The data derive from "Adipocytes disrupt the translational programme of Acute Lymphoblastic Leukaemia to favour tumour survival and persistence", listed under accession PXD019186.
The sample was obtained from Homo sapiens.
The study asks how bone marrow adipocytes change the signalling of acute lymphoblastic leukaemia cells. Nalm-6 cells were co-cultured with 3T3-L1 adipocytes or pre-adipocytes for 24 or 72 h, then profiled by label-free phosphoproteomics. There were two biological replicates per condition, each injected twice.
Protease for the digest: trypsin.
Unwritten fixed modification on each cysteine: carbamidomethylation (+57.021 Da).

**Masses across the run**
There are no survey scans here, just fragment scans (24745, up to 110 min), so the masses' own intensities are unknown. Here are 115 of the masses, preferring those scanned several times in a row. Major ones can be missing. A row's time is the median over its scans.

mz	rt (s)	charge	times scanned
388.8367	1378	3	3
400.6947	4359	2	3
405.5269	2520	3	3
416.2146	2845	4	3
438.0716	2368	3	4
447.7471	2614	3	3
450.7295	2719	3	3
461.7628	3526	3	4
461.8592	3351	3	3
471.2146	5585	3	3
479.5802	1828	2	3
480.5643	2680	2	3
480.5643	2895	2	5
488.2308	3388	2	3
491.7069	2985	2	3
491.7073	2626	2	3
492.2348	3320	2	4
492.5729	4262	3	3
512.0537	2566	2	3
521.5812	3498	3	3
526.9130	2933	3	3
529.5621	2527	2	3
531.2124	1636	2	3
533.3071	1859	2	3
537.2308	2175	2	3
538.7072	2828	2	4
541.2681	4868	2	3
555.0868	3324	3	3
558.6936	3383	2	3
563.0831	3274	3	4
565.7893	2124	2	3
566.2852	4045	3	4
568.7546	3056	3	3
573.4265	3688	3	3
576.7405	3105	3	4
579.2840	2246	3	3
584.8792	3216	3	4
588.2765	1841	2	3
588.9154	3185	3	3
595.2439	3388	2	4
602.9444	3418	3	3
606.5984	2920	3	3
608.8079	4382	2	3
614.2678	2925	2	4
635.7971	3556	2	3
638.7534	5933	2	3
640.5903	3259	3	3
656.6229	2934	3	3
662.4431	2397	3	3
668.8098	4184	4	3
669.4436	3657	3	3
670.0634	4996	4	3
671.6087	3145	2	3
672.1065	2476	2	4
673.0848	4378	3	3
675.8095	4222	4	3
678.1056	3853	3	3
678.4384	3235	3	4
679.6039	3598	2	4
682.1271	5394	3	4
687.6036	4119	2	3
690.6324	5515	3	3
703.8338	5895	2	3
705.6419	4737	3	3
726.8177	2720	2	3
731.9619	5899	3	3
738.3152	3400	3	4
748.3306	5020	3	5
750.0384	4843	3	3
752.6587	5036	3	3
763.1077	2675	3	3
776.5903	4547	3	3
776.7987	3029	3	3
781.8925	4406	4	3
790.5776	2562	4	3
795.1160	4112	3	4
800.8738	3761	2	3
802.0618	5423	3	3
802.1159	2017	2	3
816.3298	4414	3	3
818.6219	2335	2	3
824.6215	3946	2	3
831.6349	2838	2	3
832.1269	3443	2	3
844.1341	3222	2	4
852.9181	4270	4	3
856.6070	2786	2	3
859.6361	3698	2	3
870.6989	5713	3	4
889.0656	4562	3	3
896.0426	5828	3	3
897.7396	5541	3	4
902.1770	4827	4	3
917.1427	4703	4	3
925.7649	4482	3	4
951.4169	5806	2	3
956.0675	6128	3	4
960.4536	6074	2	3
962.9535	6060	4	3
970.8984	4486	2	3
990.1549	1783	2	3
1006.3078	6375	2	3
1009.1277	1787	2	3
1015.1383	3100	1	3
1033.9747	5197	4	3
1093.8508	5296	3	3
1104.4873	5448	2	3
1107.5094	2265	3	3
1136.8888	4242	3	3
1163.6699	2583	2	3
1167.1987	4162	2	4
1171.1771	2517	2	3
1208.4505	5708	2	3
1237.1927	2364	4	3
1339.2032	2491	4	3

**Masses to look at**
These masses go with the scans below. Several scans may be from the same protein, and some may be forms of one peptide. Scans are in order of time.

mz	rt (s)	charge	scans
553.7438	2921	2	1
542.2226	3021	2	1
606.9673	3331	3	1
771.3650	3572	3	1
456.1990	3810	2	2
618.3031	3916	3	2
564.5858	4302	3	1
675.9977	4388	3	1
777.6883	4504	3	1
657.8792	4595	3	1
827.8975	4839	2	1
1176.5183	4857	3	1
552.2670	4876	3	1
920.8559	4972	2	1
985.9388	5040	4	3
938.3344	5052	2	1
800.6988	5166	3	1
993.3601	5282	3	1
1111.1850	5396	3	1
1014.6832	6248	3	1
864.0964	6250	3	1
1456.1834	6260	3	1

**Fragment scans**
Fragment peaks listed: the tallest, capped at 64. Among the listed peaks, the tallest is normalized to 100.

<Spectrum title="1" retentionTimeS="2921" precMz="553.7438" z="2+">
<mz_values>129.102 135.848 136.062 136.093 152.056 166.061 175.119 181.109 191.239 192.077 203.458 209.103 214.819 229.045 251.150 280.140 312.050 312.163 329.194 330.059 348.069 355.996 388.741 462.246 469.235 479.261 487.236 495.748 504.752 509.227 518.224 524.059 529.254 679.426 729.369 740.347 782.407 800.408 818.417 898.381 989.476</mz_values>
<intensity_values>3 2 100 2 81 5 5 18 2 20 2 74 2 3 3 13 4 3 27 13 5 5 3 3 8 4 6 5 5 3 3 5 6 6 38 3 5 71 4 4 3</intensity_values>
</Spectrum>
Peptide: AHASLMS[Phospho]PGR (80%); AHAS[Phospho]LMSPGR (15%)
The doubt is over which residue is modified.
Source protein: Protein NPAT (NPAT, Q14207)
Assignments, taking the likeliest candidate: 175.119 y1; 181.109 a2; 209.103 b2; 280.140 b3; 312.163 y3-NH3; 329.194 y3; 462.246 b5-H2O; 469.235 y9-H3PO4++; 504.752 p-H3PO4++; 509.227 y9-H2O++; 518.224 y9++; 529.254 y5-H3PO4; 729.369 y7-H3PO4; 800.408 y8-H3PO4; 898.381 y8

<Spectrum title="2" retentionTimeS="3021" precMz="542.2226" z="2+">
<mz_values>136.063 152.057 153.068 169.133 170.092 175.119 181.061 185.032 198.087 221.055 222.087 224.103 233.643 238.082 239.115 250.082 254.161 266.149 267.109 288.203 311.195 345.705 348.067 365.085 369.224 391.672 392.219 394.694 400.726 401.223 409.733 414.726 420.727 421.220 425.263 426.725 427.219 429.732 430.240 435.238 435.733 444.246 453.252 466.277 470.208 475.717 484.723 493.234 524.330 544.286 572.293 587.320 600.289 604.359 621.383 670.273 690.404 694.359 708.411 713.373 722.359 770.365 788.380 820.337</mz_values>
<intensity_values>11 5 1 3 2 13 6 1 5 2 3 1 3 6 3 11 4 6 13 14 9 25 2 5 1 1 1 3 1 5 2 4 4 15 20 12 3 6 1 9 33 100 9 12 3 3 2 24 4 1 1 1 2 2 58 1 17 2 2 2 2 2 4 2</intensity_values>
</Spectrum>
Peptide: S[Phospho]QS[Phospho]PVHLR (99%)
Source protein: Msx2-interacting protein (SPEN, Q96T58)
Assignments: 175.119 y1; 198.087 b2-H3PO4; 288.203 y2; 311.195 y5++; 345.705 y6-H3PO4++; 365.085 b3-H3PO4; 394.694 y6++; 409.733 y7-H3PO4++; 425.263 y3; 493.234 p-H3PO4++; 524.330 y4; 604.359 y5-NH3; 621.383 y5; 690.404 y6-H3PO4; 770.365 y6-H2O; 788.380 y6

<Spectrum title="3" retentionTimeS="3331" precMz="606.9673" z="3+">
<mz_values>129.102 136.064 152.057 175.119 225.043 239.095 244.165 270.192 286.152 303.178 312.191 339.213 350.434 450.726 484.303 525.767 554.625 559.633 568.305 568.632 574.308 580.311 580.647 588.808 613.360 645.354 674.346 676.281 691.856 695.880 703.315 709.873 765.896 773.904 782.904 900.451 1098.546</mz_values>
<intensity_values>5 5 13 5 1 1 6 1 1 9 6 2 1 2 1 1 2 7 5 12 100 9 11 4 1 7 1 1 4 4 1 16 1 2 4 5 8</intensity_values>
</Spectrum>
Peptide: RLS[Phospho]QRPTPEELEQR (99%)
Source protein: Phosphatase and actin regulator 4 (PHACTR4, Q8IZ21)
Assignments: 175.119 y1; 270.192 b2; 286.152 y2-NH3; 303.178 y2; 312.191 b5-H3PO4++; 339.213 b3-H3PO4; 450.726 y7++; 574.308 p-H3PO4+++; 588.808 b10-H3PO4++; 645.354 b11-H3PO4++; 674.346 y5; 691.856 y11++; 709.873 b12-H3PO4++; 773.904 b13-H3PO4++; 782.904 y13-H3PO4++; 900.451 y7; 1098.546 y9

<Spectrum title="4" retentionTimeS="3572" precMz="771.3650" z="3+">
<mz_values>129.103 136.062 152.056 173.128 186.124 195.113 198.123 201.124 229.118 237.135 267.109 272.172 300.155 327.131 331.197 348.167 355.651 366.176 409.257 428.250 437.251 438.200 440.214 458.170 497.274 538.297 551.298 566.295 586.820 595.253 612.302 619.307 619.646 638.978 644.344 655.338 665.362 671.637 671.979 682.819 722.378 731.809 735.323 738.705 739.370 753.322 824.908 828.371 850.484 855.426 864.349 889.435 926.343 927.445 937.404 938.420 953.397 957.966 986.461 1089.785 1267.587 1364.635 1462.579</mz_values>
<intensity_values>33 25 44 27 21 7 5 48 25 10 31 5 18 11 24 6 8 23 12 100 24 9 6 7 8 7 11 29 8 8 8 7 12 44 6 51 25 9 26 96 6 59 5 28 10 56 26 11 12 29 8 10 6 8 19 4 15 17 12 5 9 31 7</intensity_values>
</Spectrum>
Peptide: SLVHEVGKPPQDVTDDS[Phospho]PPSK (98%)
Source protein: Msx2-interacting protein (SPEN, Q96T58)
Assignments: 129.103 y1-H2O; 173.128 a2; 186.124 internal-GK; 195.113 internal-PP; 201.124 b2; 229.118 internal-EV; 237.135 internal-VH; 267.109 internal-HE; 331.197 y3; 348.167 internal-VHE-H2O; 366.176 internal-VHE; 409.257 a4; 428.250 y4; 437.251 b4; 438.200 internal-PPQD; 440.214 internal-PQDV; 497.274 y5-H3PO4; 538.297 a5; 566.295 b5; 586.820 b11++; 595.253 y5; 612.302 y6-H3PO4; 644.344 b12++; 665.362 b6; 671.637 y18+++; 682.819 y13-H3PO4++; 722.378 b7; 731.809 y13++; 738.705 p-H3PO4+++; 824.908 y16-H3PO4++; 828.371 y8-H3PO4; 850.484 b8; 889.435 y17-H3PO4++; 926.343 y8; 927.445 y9-H3PO4; 938.420 y17++; 957.966 y18-H3PO4++; 1267.587 y12-H3PO4; 1364.635 y13-H3PO4

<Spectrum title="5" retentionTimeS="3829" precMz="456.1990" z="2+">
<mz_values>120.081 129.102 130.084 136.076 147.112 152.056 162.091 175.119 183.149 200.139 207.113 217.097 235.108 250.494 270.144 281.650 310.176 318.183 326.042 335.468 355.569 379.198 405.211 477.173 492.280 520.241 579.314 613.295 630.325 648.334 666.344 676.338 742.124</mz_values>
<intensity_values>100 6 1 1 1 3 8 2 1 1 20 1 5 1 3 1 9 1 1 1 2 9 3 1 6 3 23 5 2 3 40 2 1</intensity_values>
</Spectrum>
Peptide: FSSLS[Phospho]YK (99%)
Source protein: Phosphoprotein associated with glycosphingolipid-enriched microdomains 1 (PAG1, Q9NWQ8)
Assignments: 120.081 imm(F); 129.102 y1-H2O; 130.084 y1-NH3; 136.076 imm(Y); 147.112 y1; 207.113 a2; 217.097 b2-H2O; 235.108 b2; 310.176 y2; 379.198 y3-H3PO4; 477.173 y3; 492.280 y4-H3PO4; 579.314 y5-H3PO4; 666.344 y6-H3PO4

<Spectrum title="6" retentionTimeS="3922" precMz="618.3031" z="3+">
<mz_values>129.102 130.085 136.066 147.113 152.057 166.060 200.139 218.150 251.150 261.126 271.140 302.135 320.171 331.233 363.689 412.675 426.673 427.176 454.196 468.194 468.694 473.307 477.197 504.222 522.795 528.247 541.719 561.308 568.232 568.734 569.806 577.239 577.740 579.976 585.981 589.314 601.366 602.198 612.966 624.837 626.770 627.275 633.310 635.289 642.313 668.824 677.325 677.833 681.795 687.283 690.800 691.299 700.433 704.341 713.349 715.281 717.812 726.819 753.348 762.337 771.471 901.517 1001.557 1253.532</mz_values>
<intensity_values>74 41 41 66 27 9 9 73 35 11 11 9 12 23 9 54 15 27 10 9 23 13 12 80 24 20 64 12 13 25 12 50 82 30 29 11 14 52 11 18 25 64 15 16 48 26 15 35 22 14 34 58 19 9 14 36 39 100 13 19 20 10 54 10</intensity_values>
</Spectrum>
Peptide: YRS[Phospho]DIHTEAVQAALAK (98%)
Source protein: Disco-interacting protein 2 homolog B (DIP2B, Q9P265)
Assignments: 129.102 y1-H2O; 130.085 y1-NH3; 147.113 y1; 200.139 y2-H2O; 218.150 y2; 251.150 internal-IH; 271.140 internal-QAA; 302.135 internal-TEA; 320.171 b2; 331.233 y3; 426.673 b6++; 468.194 b7-H2O++; 473.307 y5; 477.197 b7++; 504.222 b4-H3PO4; 528.247 b9-H3PO4++; 541.719 b8++; 568.232 b9-H2O++; 577.239 b9++; 601.366 y6; 602.198 b4; 626.770 b10++; 677.325 b12-H3PO4++; 681.795 b11-H2O++; 687.283 a5; 690.800 b11++; 700.433 y7; 715.281 b5; 717.812 b12-NH3++; 771.471 y8; 1001.557 y10

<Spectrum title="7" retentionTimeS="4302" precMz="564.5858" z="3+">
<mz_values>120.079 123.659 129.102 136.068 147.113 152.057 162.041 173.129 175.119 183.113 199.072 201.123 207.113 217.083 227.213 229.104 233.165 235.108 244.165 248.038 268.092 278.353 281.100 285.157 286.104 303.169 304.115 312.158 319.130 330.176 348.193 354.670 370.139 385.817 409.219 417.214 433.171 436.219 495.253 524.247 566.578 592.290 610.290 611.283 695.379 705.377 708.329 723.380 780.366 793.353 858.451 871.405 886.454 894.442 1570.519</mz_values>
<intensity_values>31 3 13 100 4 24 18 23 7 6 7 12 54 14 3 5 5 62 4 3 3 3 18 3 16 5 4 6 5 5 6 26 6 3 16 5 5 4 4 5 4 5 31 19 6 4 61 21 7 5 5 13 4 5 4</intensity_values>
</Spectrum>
Peptide: ERPSS[Phospho]AIYPSDSFR (60%); ERPS[Phospho]SAIYPSDSFR (40%)
The doubt is over which residue is modified.
Source protein: Rho guanine nucleotide exchange factor 2 (ARHGEF2, Q92974)
Assignments, taking the likeliest candidate: 120.079 imm(F); 175.119 y1; 348.193 internal-AIY; 354.670 y6++; 409.219 y3; 524.247 y4; 610.290 b6-H3PO4; 611.283 y5; 708.329 y6; 723.380 b7-H3PO4; 871.405 y7; 886.454 b8-H3PO4

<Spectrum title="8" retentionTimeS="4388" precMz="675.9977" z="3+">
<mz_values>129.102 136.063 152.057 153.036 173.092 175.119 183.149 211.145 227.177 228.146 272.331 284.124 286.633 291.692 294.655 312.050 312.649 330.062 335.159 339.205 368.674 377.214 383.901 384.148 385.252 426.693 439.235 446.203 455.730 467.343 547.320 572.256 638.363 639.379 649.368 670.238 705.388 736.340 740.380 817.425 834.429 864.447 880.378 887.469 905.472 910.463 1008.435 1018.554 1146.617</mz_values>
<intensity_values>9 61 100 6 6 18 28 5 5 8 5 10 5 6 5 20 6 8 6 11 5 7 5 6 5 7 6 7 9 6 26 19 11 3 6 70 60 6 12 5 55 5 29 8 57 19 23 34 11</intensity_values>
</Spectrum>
Peptide: RAS[Phospho]M[Oxidation]QPIQIAEGTGITTR (99%)
Source protein: Nuclear mitotic apparatus protein 1 (NUMA1, Q14980)
Assignments: 175.119 y1; 183.149 internal-PI-CO; 211.145 internal-PI; 228.146 b2; 286.633 b5-H3PO4++; 335.159 b6-H3PO4++; 339.205 internal-QPI; 377.214 y3; 384.148 b6++; 455.730 b8-H3PO4++; 547.320 y5; 572.256 b5-H3PO4; 670.238 b5; 705.388 y7; 834.429 y8; 880.378 b7; 887.469 y9-H2O; 905.472 y9; 910.463 b8-H3PO4; 1008.435 b8; 1018.554 y10; 1146.617 y11

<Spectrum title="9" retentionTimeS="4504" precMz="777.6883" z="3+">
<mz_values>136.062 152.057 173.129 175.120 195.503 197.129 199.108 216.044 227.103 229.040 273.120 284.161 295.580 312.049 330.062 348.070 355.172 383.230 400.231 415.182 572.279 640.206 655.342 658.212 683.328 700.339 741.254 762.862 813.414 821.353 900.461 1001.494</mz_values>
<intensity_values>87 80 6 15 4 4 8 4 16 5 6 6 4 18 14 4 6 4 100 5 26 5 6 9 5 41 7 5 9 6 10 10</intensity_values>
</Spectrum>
Peptide: SGQSLTVPESTY[Phospho]TSIQGDPQR (25%); SGQSLT[Phospho]VPESTYTSIQGDPQR (20%); SGQS[Phospho]LTVPESTYTSIQGDPQR (15%); SGQSLTVPES[Phospho]TYTSIQGDPQR (10%)
The doubt is over which residue is modified.
Source protein: Phosphoprotein associated with glycosphingolipid-enriched microdomains 1 (PAG1, Q9NWQ8), if the peptide is right
Assignments, taking the likeliest candidate: 175.120 y1; 197.129 internal-VP; 199.108 internal-PE-CO; 216.044 imm(Y(ph)); 227.103 internal-PE; 273.120 b3; 400.231 y3; 415.182 internal-PEST; 572.279 y5; 655.342 b7-H2O; 658.212 internal-PESTY[Phospho]; 700.339 y6; 900.461 y8; 1001.494 y9

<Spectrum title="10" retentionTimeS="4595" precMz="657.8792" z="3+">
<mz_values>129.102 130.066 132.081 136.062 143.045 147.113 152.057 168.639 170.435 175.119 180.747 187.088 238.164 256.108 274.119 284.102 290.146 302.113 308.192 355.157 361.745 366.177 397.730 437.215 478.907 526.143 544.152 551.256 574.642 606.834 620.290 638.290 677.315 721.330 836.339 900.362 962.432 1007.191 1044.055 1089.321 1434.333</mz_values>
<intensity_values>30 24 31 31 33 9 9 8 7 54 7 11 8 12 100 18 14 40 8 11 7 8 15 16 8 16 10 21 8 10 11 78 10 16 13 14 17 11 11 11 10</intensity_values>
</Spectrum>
Peptide: DWEDDS[Phospho]DEDM[Oxidation]SNFDR (99%)
Source protein: Prostaglandin E synthase 3 (PTGES3, Q15185)
Assignments: 175.119 y1; 274.119 a2; 284.102 b2-H2O; 290.146 y2; 302.113 b2; 437.215 y3; 551.256 y4; 638.290 y5; 721.330 y6-CH4SO; 1089.321 b9-H3PO4

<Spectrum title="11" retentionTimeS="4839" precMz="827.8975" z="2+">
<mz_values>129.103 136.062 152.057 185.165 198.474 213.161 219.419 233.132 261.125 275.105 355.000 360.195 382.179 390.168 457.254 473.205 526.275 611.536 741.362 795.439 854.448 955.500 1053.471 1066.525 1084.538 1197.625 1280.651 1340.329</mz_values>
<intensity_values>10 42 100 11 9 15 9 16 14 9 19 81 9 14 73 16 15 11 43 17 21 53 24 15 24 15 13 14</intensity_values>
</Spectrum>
Peptide: LVM[Oxidation]LETLSQS[Phospho]PQGR (90%)
Source protein: Poly(rC)-binding protein 1 (PCBP1, Q15365)
Assignments: 185.165 a2; 213.161 b2; 233.132 internal-M[Oxidation]L-CO; 261.125 internal-M[Oxidation]L; 360.195 b3; 390.168 internal-M[Oxidation]LE; 457.254 y4; 526.275 y5-H3PO4; 741.362 y7-H3PO4; 854.448 y8-H3PO4; 955.500 y9-H3PO4; 1053.471 y9; 1084.538 y10-H3PO4; 1197.625 b11-H3PO4

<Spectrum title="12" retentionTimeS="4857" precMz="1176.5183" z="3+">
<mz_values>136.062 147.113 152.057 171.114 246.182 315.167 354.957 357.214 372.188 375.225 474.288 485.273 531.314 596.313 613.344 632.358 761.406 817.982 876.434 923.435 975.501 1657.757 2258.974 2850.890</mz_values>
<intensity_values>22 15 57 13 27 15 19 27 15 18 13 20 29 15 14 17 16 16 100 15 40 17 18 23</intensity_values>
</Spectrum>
Peptide: AVSNIQENTQT[Phospho]PTVQEESEEEEVDETGVEVK (55%); AVSNIQENTQTPTVQEES[Phospho]EEEEVDETGVEVK (20%); AVSNIQENTQTPT[Phospho]VQEESEEEEVDETGVEVK (10%); AVSNIQENT[Phospho]QTPTVQEESEEEEVDETGVEVK (10%)
The doubt is over which residue is modified.
Source protein: Nascent polypeptide-associated complex subunit alpha, muscle-specific form (NACA, E9PAV3)
Assignments, taking the likeliest candidate: 147.113 y1; 171.114 b2; 246.182 y2; 315.167 internal-SNI; 357.214 y3-H2O; 372.188 b4; 375.225 y3; 474.288 y4; 485.273 b5; 531.314 y5; 632.358 y6; 761.406 y7; 876.434 y8; 975.501 y9

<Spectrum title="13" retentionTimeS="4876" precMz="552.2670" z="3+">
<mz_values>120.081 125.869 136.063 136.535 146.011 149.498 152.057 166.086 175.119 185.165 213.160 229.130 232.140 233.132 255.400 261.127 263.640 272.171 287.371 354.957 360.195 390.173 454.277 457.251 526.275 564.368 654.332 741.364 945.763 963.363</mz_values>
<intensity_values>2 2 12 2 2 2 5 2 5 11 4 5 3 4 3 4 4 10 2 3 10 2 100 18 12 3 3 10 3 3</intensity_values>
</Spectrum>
Same neutral mass as scan 11, in a different charge state. Shared peaks include scan 11's b2, b3 and y4.
Peptide: LVM[Oxidation]LETLSQS[Phospho]PQGR (80%)
Source protein: Poly(rC)-binding protein 1 (PCBP1, Q15365), if the peptide is right
Assignments: 175.119 y1; 185.165 a2; 213.160 b2; 229.130 y4++; 232.140 y2; 263.640 y5-H3PO4++; 360.195 b3; 390.173 internal-M[Oxidation]LE; 457.251 y4; 526.275 y5-H3PO4; 654.332 y6-H3PO4; 741.364 y7-H3PO4

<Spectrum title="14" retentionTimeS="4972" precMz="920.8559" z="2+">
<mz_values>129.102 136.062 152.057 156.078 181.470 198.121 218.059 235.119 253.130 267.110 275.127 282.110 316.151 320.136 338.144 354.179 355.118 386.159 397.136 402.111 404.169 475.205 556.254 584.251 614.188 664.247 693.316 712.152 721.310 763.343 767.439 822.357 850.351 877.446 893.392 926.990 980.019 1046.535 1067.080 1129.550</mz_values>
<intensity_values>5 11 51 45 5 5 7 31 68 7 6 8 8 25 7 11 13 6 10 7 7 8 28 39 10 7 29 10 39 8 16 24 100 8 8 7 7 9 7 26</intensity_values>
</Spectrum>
Peptide: GCDS[Phospho]PDPDTSYVLTPH (85%)
Source protein: Myocyte-specific enhancer factor 2A (MEF2A, Q02078)
Assignments: 156.078 y1; 218.059 b2; 235.119 y2-H2O; 253.130 y2; 354.179 y3; 402.111 b4-H3PO4; 614.188 b6-H3PO4; 712.152 b6; 763.343 y14-H3PO4++; 1129.550 y10

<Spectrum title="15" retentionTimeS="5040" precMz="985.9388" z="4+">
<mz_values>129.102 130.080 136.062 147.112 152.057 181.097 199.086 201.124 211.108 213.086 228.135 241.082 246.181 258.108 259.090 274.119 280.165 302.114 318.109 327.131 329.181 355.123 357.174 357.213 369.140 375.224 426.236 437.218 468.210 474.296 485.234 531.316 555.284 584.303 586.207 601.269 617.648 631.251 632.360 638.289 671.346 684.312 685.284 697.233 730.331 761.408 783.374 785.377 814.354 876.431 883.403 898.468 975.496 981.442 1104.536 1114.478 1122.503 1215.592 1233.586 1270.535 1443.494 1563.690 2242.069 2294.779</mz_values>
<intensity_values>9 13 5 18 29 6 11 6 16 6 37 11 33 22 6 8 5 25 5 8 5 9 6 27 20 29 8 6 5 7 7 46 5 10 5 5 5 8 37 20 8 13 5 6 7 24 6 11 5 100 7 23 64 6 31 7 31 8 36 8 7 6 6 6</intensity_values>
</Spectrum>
Peptide: VQGEAVSNIQENTQTPTVQEES[Phospho]EEEEVDETGVEVK (45%); VQGEAVSNIQENTQTPT[Phospho]VQEESEEEEVDETGVEVK (35%); VQGEAVSNIQENTQT[Phospho]PTVQEESEEEEVDETGVEVK (15%)
The doubt is over which residue is modified.
Source protein: Nascent polypeptide-associated complex subunit alpha, muscle-specific form (NACA, E9PAV3)
Assignments, taking the likeliest candidate: 129.102 y1-H2O; 147.112 y1; 201.124 internal-TV; 211.108 b2-NH3; 228.135 b2; 246.181 y2; 258.108 internal-QE; 329.181 internal-TVQ; 357.213 y3-H2O; 375.224 y3; 426.236 internal-PTVQ; 468.210 b5-NH3; 474.296 y4; 485.234 b5; 531.316 y5; 584.303 b6; 632.360 y6; 671.346 b7; 761.408 y7; 785.377 b8; 876.431 y8; 898.468 b9; 975.496 y9; 981.442 p-H2O++++; 1104.536 y10; 1122.503 y20-H3PO4++; 1215.592 y11-H2O; 1233.586 y11

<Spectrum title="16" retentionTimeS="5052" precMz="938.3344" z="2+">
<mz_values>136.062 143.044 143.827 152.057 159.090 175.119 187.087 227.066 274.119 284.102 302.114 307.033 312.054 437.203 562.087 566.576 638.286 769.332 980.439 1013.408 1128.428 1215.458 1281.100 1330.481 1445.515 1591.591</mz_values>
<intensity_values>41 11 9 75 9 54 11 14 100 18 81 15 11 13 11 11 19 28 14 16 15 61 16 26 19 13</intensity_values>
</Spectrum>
Compared with scan 10, the neutral mass is about 95.96 Da lighter. Shared peaks include scan 10's b2, y1 and y5.
Peptide: DWEDDSDEDMSNFDR (99%)
Source protein: Prostaglandin E synthase 3 (PTGES3, Q15185)
Assignments: 159.090 imm(W); 175.119 y1; 274.119 a2; 284.102 b2-H2O; 302.114 b2; 638.286 y5; 769.332 y6; 1013.408 y8; 1128.428 y9; 1215.458 y10; 1330.481 y11; 1445.515 y12

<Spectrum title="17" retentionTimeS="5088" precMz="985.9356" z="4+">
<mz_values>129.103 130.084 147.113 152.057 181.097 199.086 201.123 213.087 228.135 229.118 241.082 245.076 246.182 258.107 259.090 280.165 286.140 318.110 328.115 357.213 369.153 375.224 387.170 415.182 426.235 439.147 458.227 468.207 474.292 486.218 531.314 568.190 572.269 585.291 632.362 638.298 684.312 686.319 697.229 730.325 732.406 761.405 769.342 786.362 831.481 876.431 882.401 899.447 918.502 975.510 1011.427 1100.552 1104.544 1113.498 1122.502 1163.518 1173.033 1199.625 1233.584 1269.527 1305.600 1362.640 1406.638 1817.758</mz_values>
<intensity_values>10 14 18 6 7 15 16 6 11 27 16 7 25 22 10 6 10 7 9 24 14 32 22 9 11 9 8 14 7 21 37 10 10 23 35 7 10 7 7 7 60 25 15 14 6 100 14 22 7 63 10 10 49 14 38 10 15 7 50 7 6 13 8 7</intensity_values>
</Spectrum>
Peptide: VQGEAVSNIQENTQTPTVQEES[Phospho]EEEEVDETGVEVK (45%); VQGEAVSNIQENTQTPT[Phospho]VQEESEEEEVDETGVEVK (30%); VQGEAVSNIQENTQT[Phospho]PTVQEESEEEEVDETGVEVK (10%)
The doubt is over which residue is modified.
Source protein: Nascent polypeptide-associated complex subunit alpha, muscle-specific form (NACA, E9PAV3)
Assignments, taking the likeliest candidate: 129.103 y1-H2O; 130.084 y1-NH3; 147.113 y1; 201.123 internal-TV; 228.135 b2; 229.118 internal-EV; 245.076 internal-DE; 246.182 y2; 258.107 internal-QE; 286.140 internal-GVE; 357.213 y3-H2O; 375.224 y3; 426.235 internal-PTVQ; 458.227 internal-TVQE; 468.207 b5-NH3; 474.292 y4; 486.218 internal-VQEE; 531.314 y5; 632.362 y6; 761.405 y7; 876.431 y8; 975.510 y9; 1104.544 y10; 1122.502 y20-H3PO4++; 1173.033 y21-H3PO4++; 1233.584 y11; 1362.640 y12

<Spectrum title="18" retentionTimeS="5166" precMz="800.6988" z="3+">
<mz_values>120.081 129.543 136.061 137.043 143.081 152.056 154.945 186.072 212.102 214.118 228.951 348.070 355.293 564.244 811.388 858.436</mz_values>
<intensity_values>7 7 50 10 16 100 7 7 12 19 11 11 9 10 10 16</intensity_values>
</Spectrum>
Peptide: AAAASAAEAGIATTGTEDS[Phospho]DDALLK (25%); AAAASAAEAGIATTGT[Phospho]EDSDDALLK (10%); AAAAS[Phospho]AAEAGIATTGTEDSDDALLK (10%); AAAASAAEAGIAT[Phospho]TGTEDSDDALLK (5%)
The doubt is over which residue is modified.
Source protein: Putative PIP5K1A and PSMD4-like protein (PIPSL, A2A3N6) (or a close relative), if the peptide is right
Assignments, taking the likeliest candidate: 143.081 b2; 214.118 b3; 858.436 y8-H3PO4

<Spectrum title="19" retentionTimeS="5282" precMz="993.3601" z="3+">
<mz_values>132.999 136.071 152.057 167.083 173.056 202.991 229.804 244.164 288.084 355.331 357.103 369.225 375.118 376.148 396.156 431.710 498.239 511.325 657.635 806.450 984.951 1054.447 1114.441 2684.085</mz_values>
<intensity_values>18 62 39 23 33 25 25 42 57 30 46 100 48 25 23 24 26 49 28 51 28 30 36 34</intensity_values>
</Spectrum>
Peptide: DGDSYDPY[Phospho]DFS[Phospho]DTEEEM[Oxidation]PQVHTPK (35%); DGDSYDPYDFS[Phospho]DT[Phospho]EEEM[Oxidation]PQVHTPK (30%); DGDSYDPY[Phospho]DFSDT[Phospho]EEEM[Oxidation]PQVHTPK (20%)
The doubt is over which residue is modified.
Source protein: DNA replication licensing factor MCM3 (MCM3, P25205)
Assignments, taking the likeliest candidate: 173.056 b2; 244.164 y2; 288.084 b3; 357.103 b4-H2O; 375.118 b4; 376.148 internal-YDP; 806.450 y7; 1114.441 y18-H3PO4++

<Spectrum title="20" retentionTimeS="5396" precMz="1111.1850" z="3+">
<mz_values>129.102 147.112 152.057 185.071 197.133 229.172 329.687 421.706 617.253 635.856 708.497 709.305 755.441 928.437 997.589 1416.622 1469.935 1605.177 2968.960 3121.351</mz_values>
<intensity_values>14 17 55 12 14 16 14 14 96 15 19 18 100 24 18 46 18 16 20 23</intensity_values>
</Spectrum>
Peptide: SREEDPTLTEEEIS[Phospho]AMYSSVNKPGQLVNK (50%); SREEDPTLTEEEISAMYS[Phospho]SVNKPGQLVNK (15%); SREEDPTLTEEEISAMY[Phospho]SSVNKPGQLVNK (10%); SREEDPTLTEEEISAMYSS[Phospho]VNKPGQLVNK (10%)
The doubt is over which residue is modified.
Source protein: Phosphoprotein associated with glycosphingolipid-enriched microdomains 1 (PAG1, Q9NWQ8)
Assignments, taking the likeliest candidate: 129.102 y1-H2O; 147.112 y1; 617.253 b5; 635.856 y12++; 755.441 y7; 928.437 b8; 997.589 y9; 1416.622 b12

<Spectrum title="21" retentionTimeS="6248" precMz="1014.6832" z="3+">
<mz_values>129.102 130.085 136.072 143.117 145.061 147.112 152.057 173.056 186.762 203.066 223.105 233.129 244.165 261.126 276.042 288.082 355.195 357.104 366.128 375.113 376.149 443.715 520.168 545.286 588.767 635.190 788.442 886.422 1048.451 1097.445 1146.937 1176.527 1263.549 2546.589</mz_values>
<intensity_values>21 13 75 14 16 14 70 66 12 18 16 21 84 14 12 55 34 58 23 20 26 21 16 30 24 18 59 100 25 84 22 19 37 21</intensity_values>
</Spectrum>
Peptide: DGDSYDPY[Phospho]DFS[Phospho]DTEEEMPQVHT[Phospho]PK (35%); DGDSYDPYDFS[Phospho]DT[Phospho]EEEMPQVHT[Phospho]PK (20%); DGDSYDPY[Phospho]DFSDT[Phospho]EEEMPQVHT[Phospho]PK (20%)
The doubt is over which residue is modified.
Source protein: DNA replication licensing factor MCM3 (MCM3, P25205), if the peptide is right
Assignments, taking the likeliest candidate: 129.102 y1-H2O; 130.085 y1-NH3; 145.061 a2; 147.112 y1; 173.056 b2; 203.066 internal-DS; 244.165 y2; 288.082 b3; 357.104 b4-H2O; 366.128 internal-DSY; 375.113 b4; 376.149 internal-YDP; 443.715 y7++; 520.168 b5-H2O; 635.190 b6-H2O; 788.442 y7-H3PO4; 886.422 y7

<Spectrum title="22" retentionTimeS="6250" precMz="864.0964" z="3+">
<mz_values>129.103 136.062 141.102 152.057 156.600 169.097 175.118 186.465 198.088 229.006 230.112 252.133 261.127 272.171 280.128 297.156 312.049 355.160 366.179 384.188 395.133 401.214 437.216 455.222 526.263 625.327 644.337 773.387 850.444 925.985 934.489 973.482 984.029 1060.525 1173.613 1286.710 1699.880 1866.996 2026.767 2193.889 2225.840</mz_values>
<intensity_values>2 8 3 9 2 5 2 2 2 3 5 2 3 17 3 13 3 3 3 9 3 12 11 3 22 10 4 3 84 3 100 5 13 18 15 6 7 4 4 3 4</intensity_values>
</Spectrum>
Peptide: S[Phospho]VQSAAVPAPTSQLLSSLEKDEPR (99%)
Source protein: Msx2-interacting protein (SPEN, Q96T58)
Assignments: 169.097 b2-H3PO4; 175.118 y1; 230.112 internal-SAA; 272.171 y2; 297.156 b3-H3PO4; 384.188 b4-H3PO4; 395.133 b3; 401.214 y3; 455.222 b5-H3PO4; 526.263 b6-H3PO4; 625.327 b7-H3PO4; 644.337 y5; 773.387 y6; 850.444 y15++; 925.985 y17-NH3++; 934.489 y17++; 973.482 y8; 984.029 y18++; 1060.525 y9; 1173.613 y10; 1286.710 y11; 1699.880 y15

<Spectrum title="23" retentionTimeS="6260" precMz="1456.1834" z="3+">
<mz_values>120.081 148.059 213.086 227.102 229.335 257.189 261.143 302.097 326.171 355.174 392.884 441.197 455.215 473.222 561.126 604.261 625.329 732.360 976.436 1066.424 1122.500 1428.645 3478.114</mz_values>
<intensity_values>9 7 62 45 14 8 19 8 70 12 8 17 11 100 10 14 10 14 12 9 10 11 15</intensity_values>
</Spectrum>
Peptide: FS[Phospho]EMMNNMGGDEDVDLPEVDGADDDSQDS[Phospho]DDEKMPDLE (25%); FS[Phospho]EMMNNMGGDEDVDLPEVDGADDDS[Phospho]QDSDDEKMPDLE (20%); FSEMMNNMGGDEDVDLPEVDGADDDS[Phospho]QDS[Phospho]DDEKMPDLE (15%)
The doubt is over which residue is modified.
Source protein: Prostaglandin E synthase 3 (PTGES3, Q15185), if the peptide is right
Assignments, taking the likeliest candidate: 120.081 imm(F); 148.059 y1; 261.143 y2; 302.097 internal-GDE; 326.171 internal-DLP; 441.197 internal-PEVD; 455.215 y4-H2O; 473.222 y4; 604.261 y5; 732.360 y6; 976.436 y8

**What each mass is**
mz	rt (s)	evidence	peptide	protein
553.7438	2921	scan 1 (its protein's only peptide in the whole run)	AHASLMS[Phospho]PGR (site uncertain)	NPAT (rests on one peptide)
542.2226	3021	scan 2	S[Phospho]QS[Phospho]PVHLR	SPEN
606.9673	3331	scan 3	RLS[Phospho]QRPTPEELEQR	PHACTR4
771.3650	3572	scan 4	SLVHEVGKPPQDVTDDS[Phospho]PPSK	SPEN
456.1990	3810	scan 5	FSSLS[Phospho]YK	PAG1
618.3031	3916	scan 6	YRS[Phospho]DIHTEAVQAALAK	DIP2B
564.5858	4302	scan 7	ERPSS[Phospho]AIYPSDSFR (site uncertain)	ARHGEF2
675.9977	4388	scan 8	RAS[Phospho]M[Oxidation]QPIQIAEGTGITTR	NUMA1
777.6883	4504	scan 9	SGQSLTVPESTY[Phospho]TSIQGDPQR (only a guess)	PAG1, if the peptide is right
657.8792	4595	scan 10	DWEDDS[Phospho]DEDM[Oxidation]SNFDR	PTGES3
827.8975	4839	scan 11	LVM[Oxidation]LETLSQS[Phospho]PQGR	PCBP1
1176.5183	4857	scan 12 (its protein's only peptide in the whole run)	AVSNIQENTQT[Phospho]PTVQEESEEEEVDETGVEVK (site uncertain)	NACA (rests on one peptide)
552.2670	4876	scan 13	LVM[Oxidation]LETLSQS[Phospho]PQGR (uncertain)	PCBP1, if the peptide is right
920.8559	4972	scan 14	GCDS[Phospho]PDPDTSYVLTPH	MEF2A
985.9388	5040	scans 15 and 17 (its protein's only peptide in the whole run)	VQGEAVSNIQENTQTPTVQEES[Phospho]EEEEVDETGVEVK (site uncertain)	NACA (rests on one peptide)
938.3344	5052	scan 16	DWEDDSDEDMSNFDR	PTGES3
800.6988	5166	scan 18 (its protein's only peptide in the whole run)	AAAASAAEAGIATTGTEDS[Phospho]DDALLK (only a guess)	PIPSL (or a close relative), if the peptide is right (rests on one peptide)
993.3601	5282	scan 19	DGDSYDPY[Phospho]DFS[Phospho]DTEEEM[Oxidation]PQVHTPK (site uncertain)	MCM3
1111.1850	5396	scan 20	SREEDPTLTEEEIS[Phospho]AMYSSVNKPGQLVNK (site uncertain)	PAG1
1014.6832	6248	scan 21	DGDSYDPY[Phospho]DFS[Phospho]DTEEEMPQVHT[Phospho]PK (only a guess)	MCM3, if the peptide is right
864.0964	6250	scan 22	S[Phospho]VQSAAVPAPTSQLLSSLEKDEPR	SPEN
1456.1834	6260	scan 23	FS[Phospho]EMMNNMGGDEDVDLPEVDGADDDSQDS[Phospho]DDEKMPDLE (only a guess)	PTGES3, if the peptide is right

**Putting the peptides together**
- Scans 2, 4 and 22: 3 peptides of Msx2-interacting protein (SPEN, Q96T58). These scans cover residues 309-332, 725-732 and 1206-1226 of its 3664 residues.
- Scans 5 and 20: 2 peptides of Phosphoprotein associated with glycosphingolipid-enriched microdomains 1 (PAG1, Q9NWQ8). These scans cover residues 294-329 of its 432 residues. Scan 9 may belong here too.
- Scans 12, 15 and 17: 2 peptides of Nascent polypeptide-associated complex subunit alpha, muscle-specific form (NACA, E9PAV3). These scans cover residues 2008-2042 of its 2078 residues.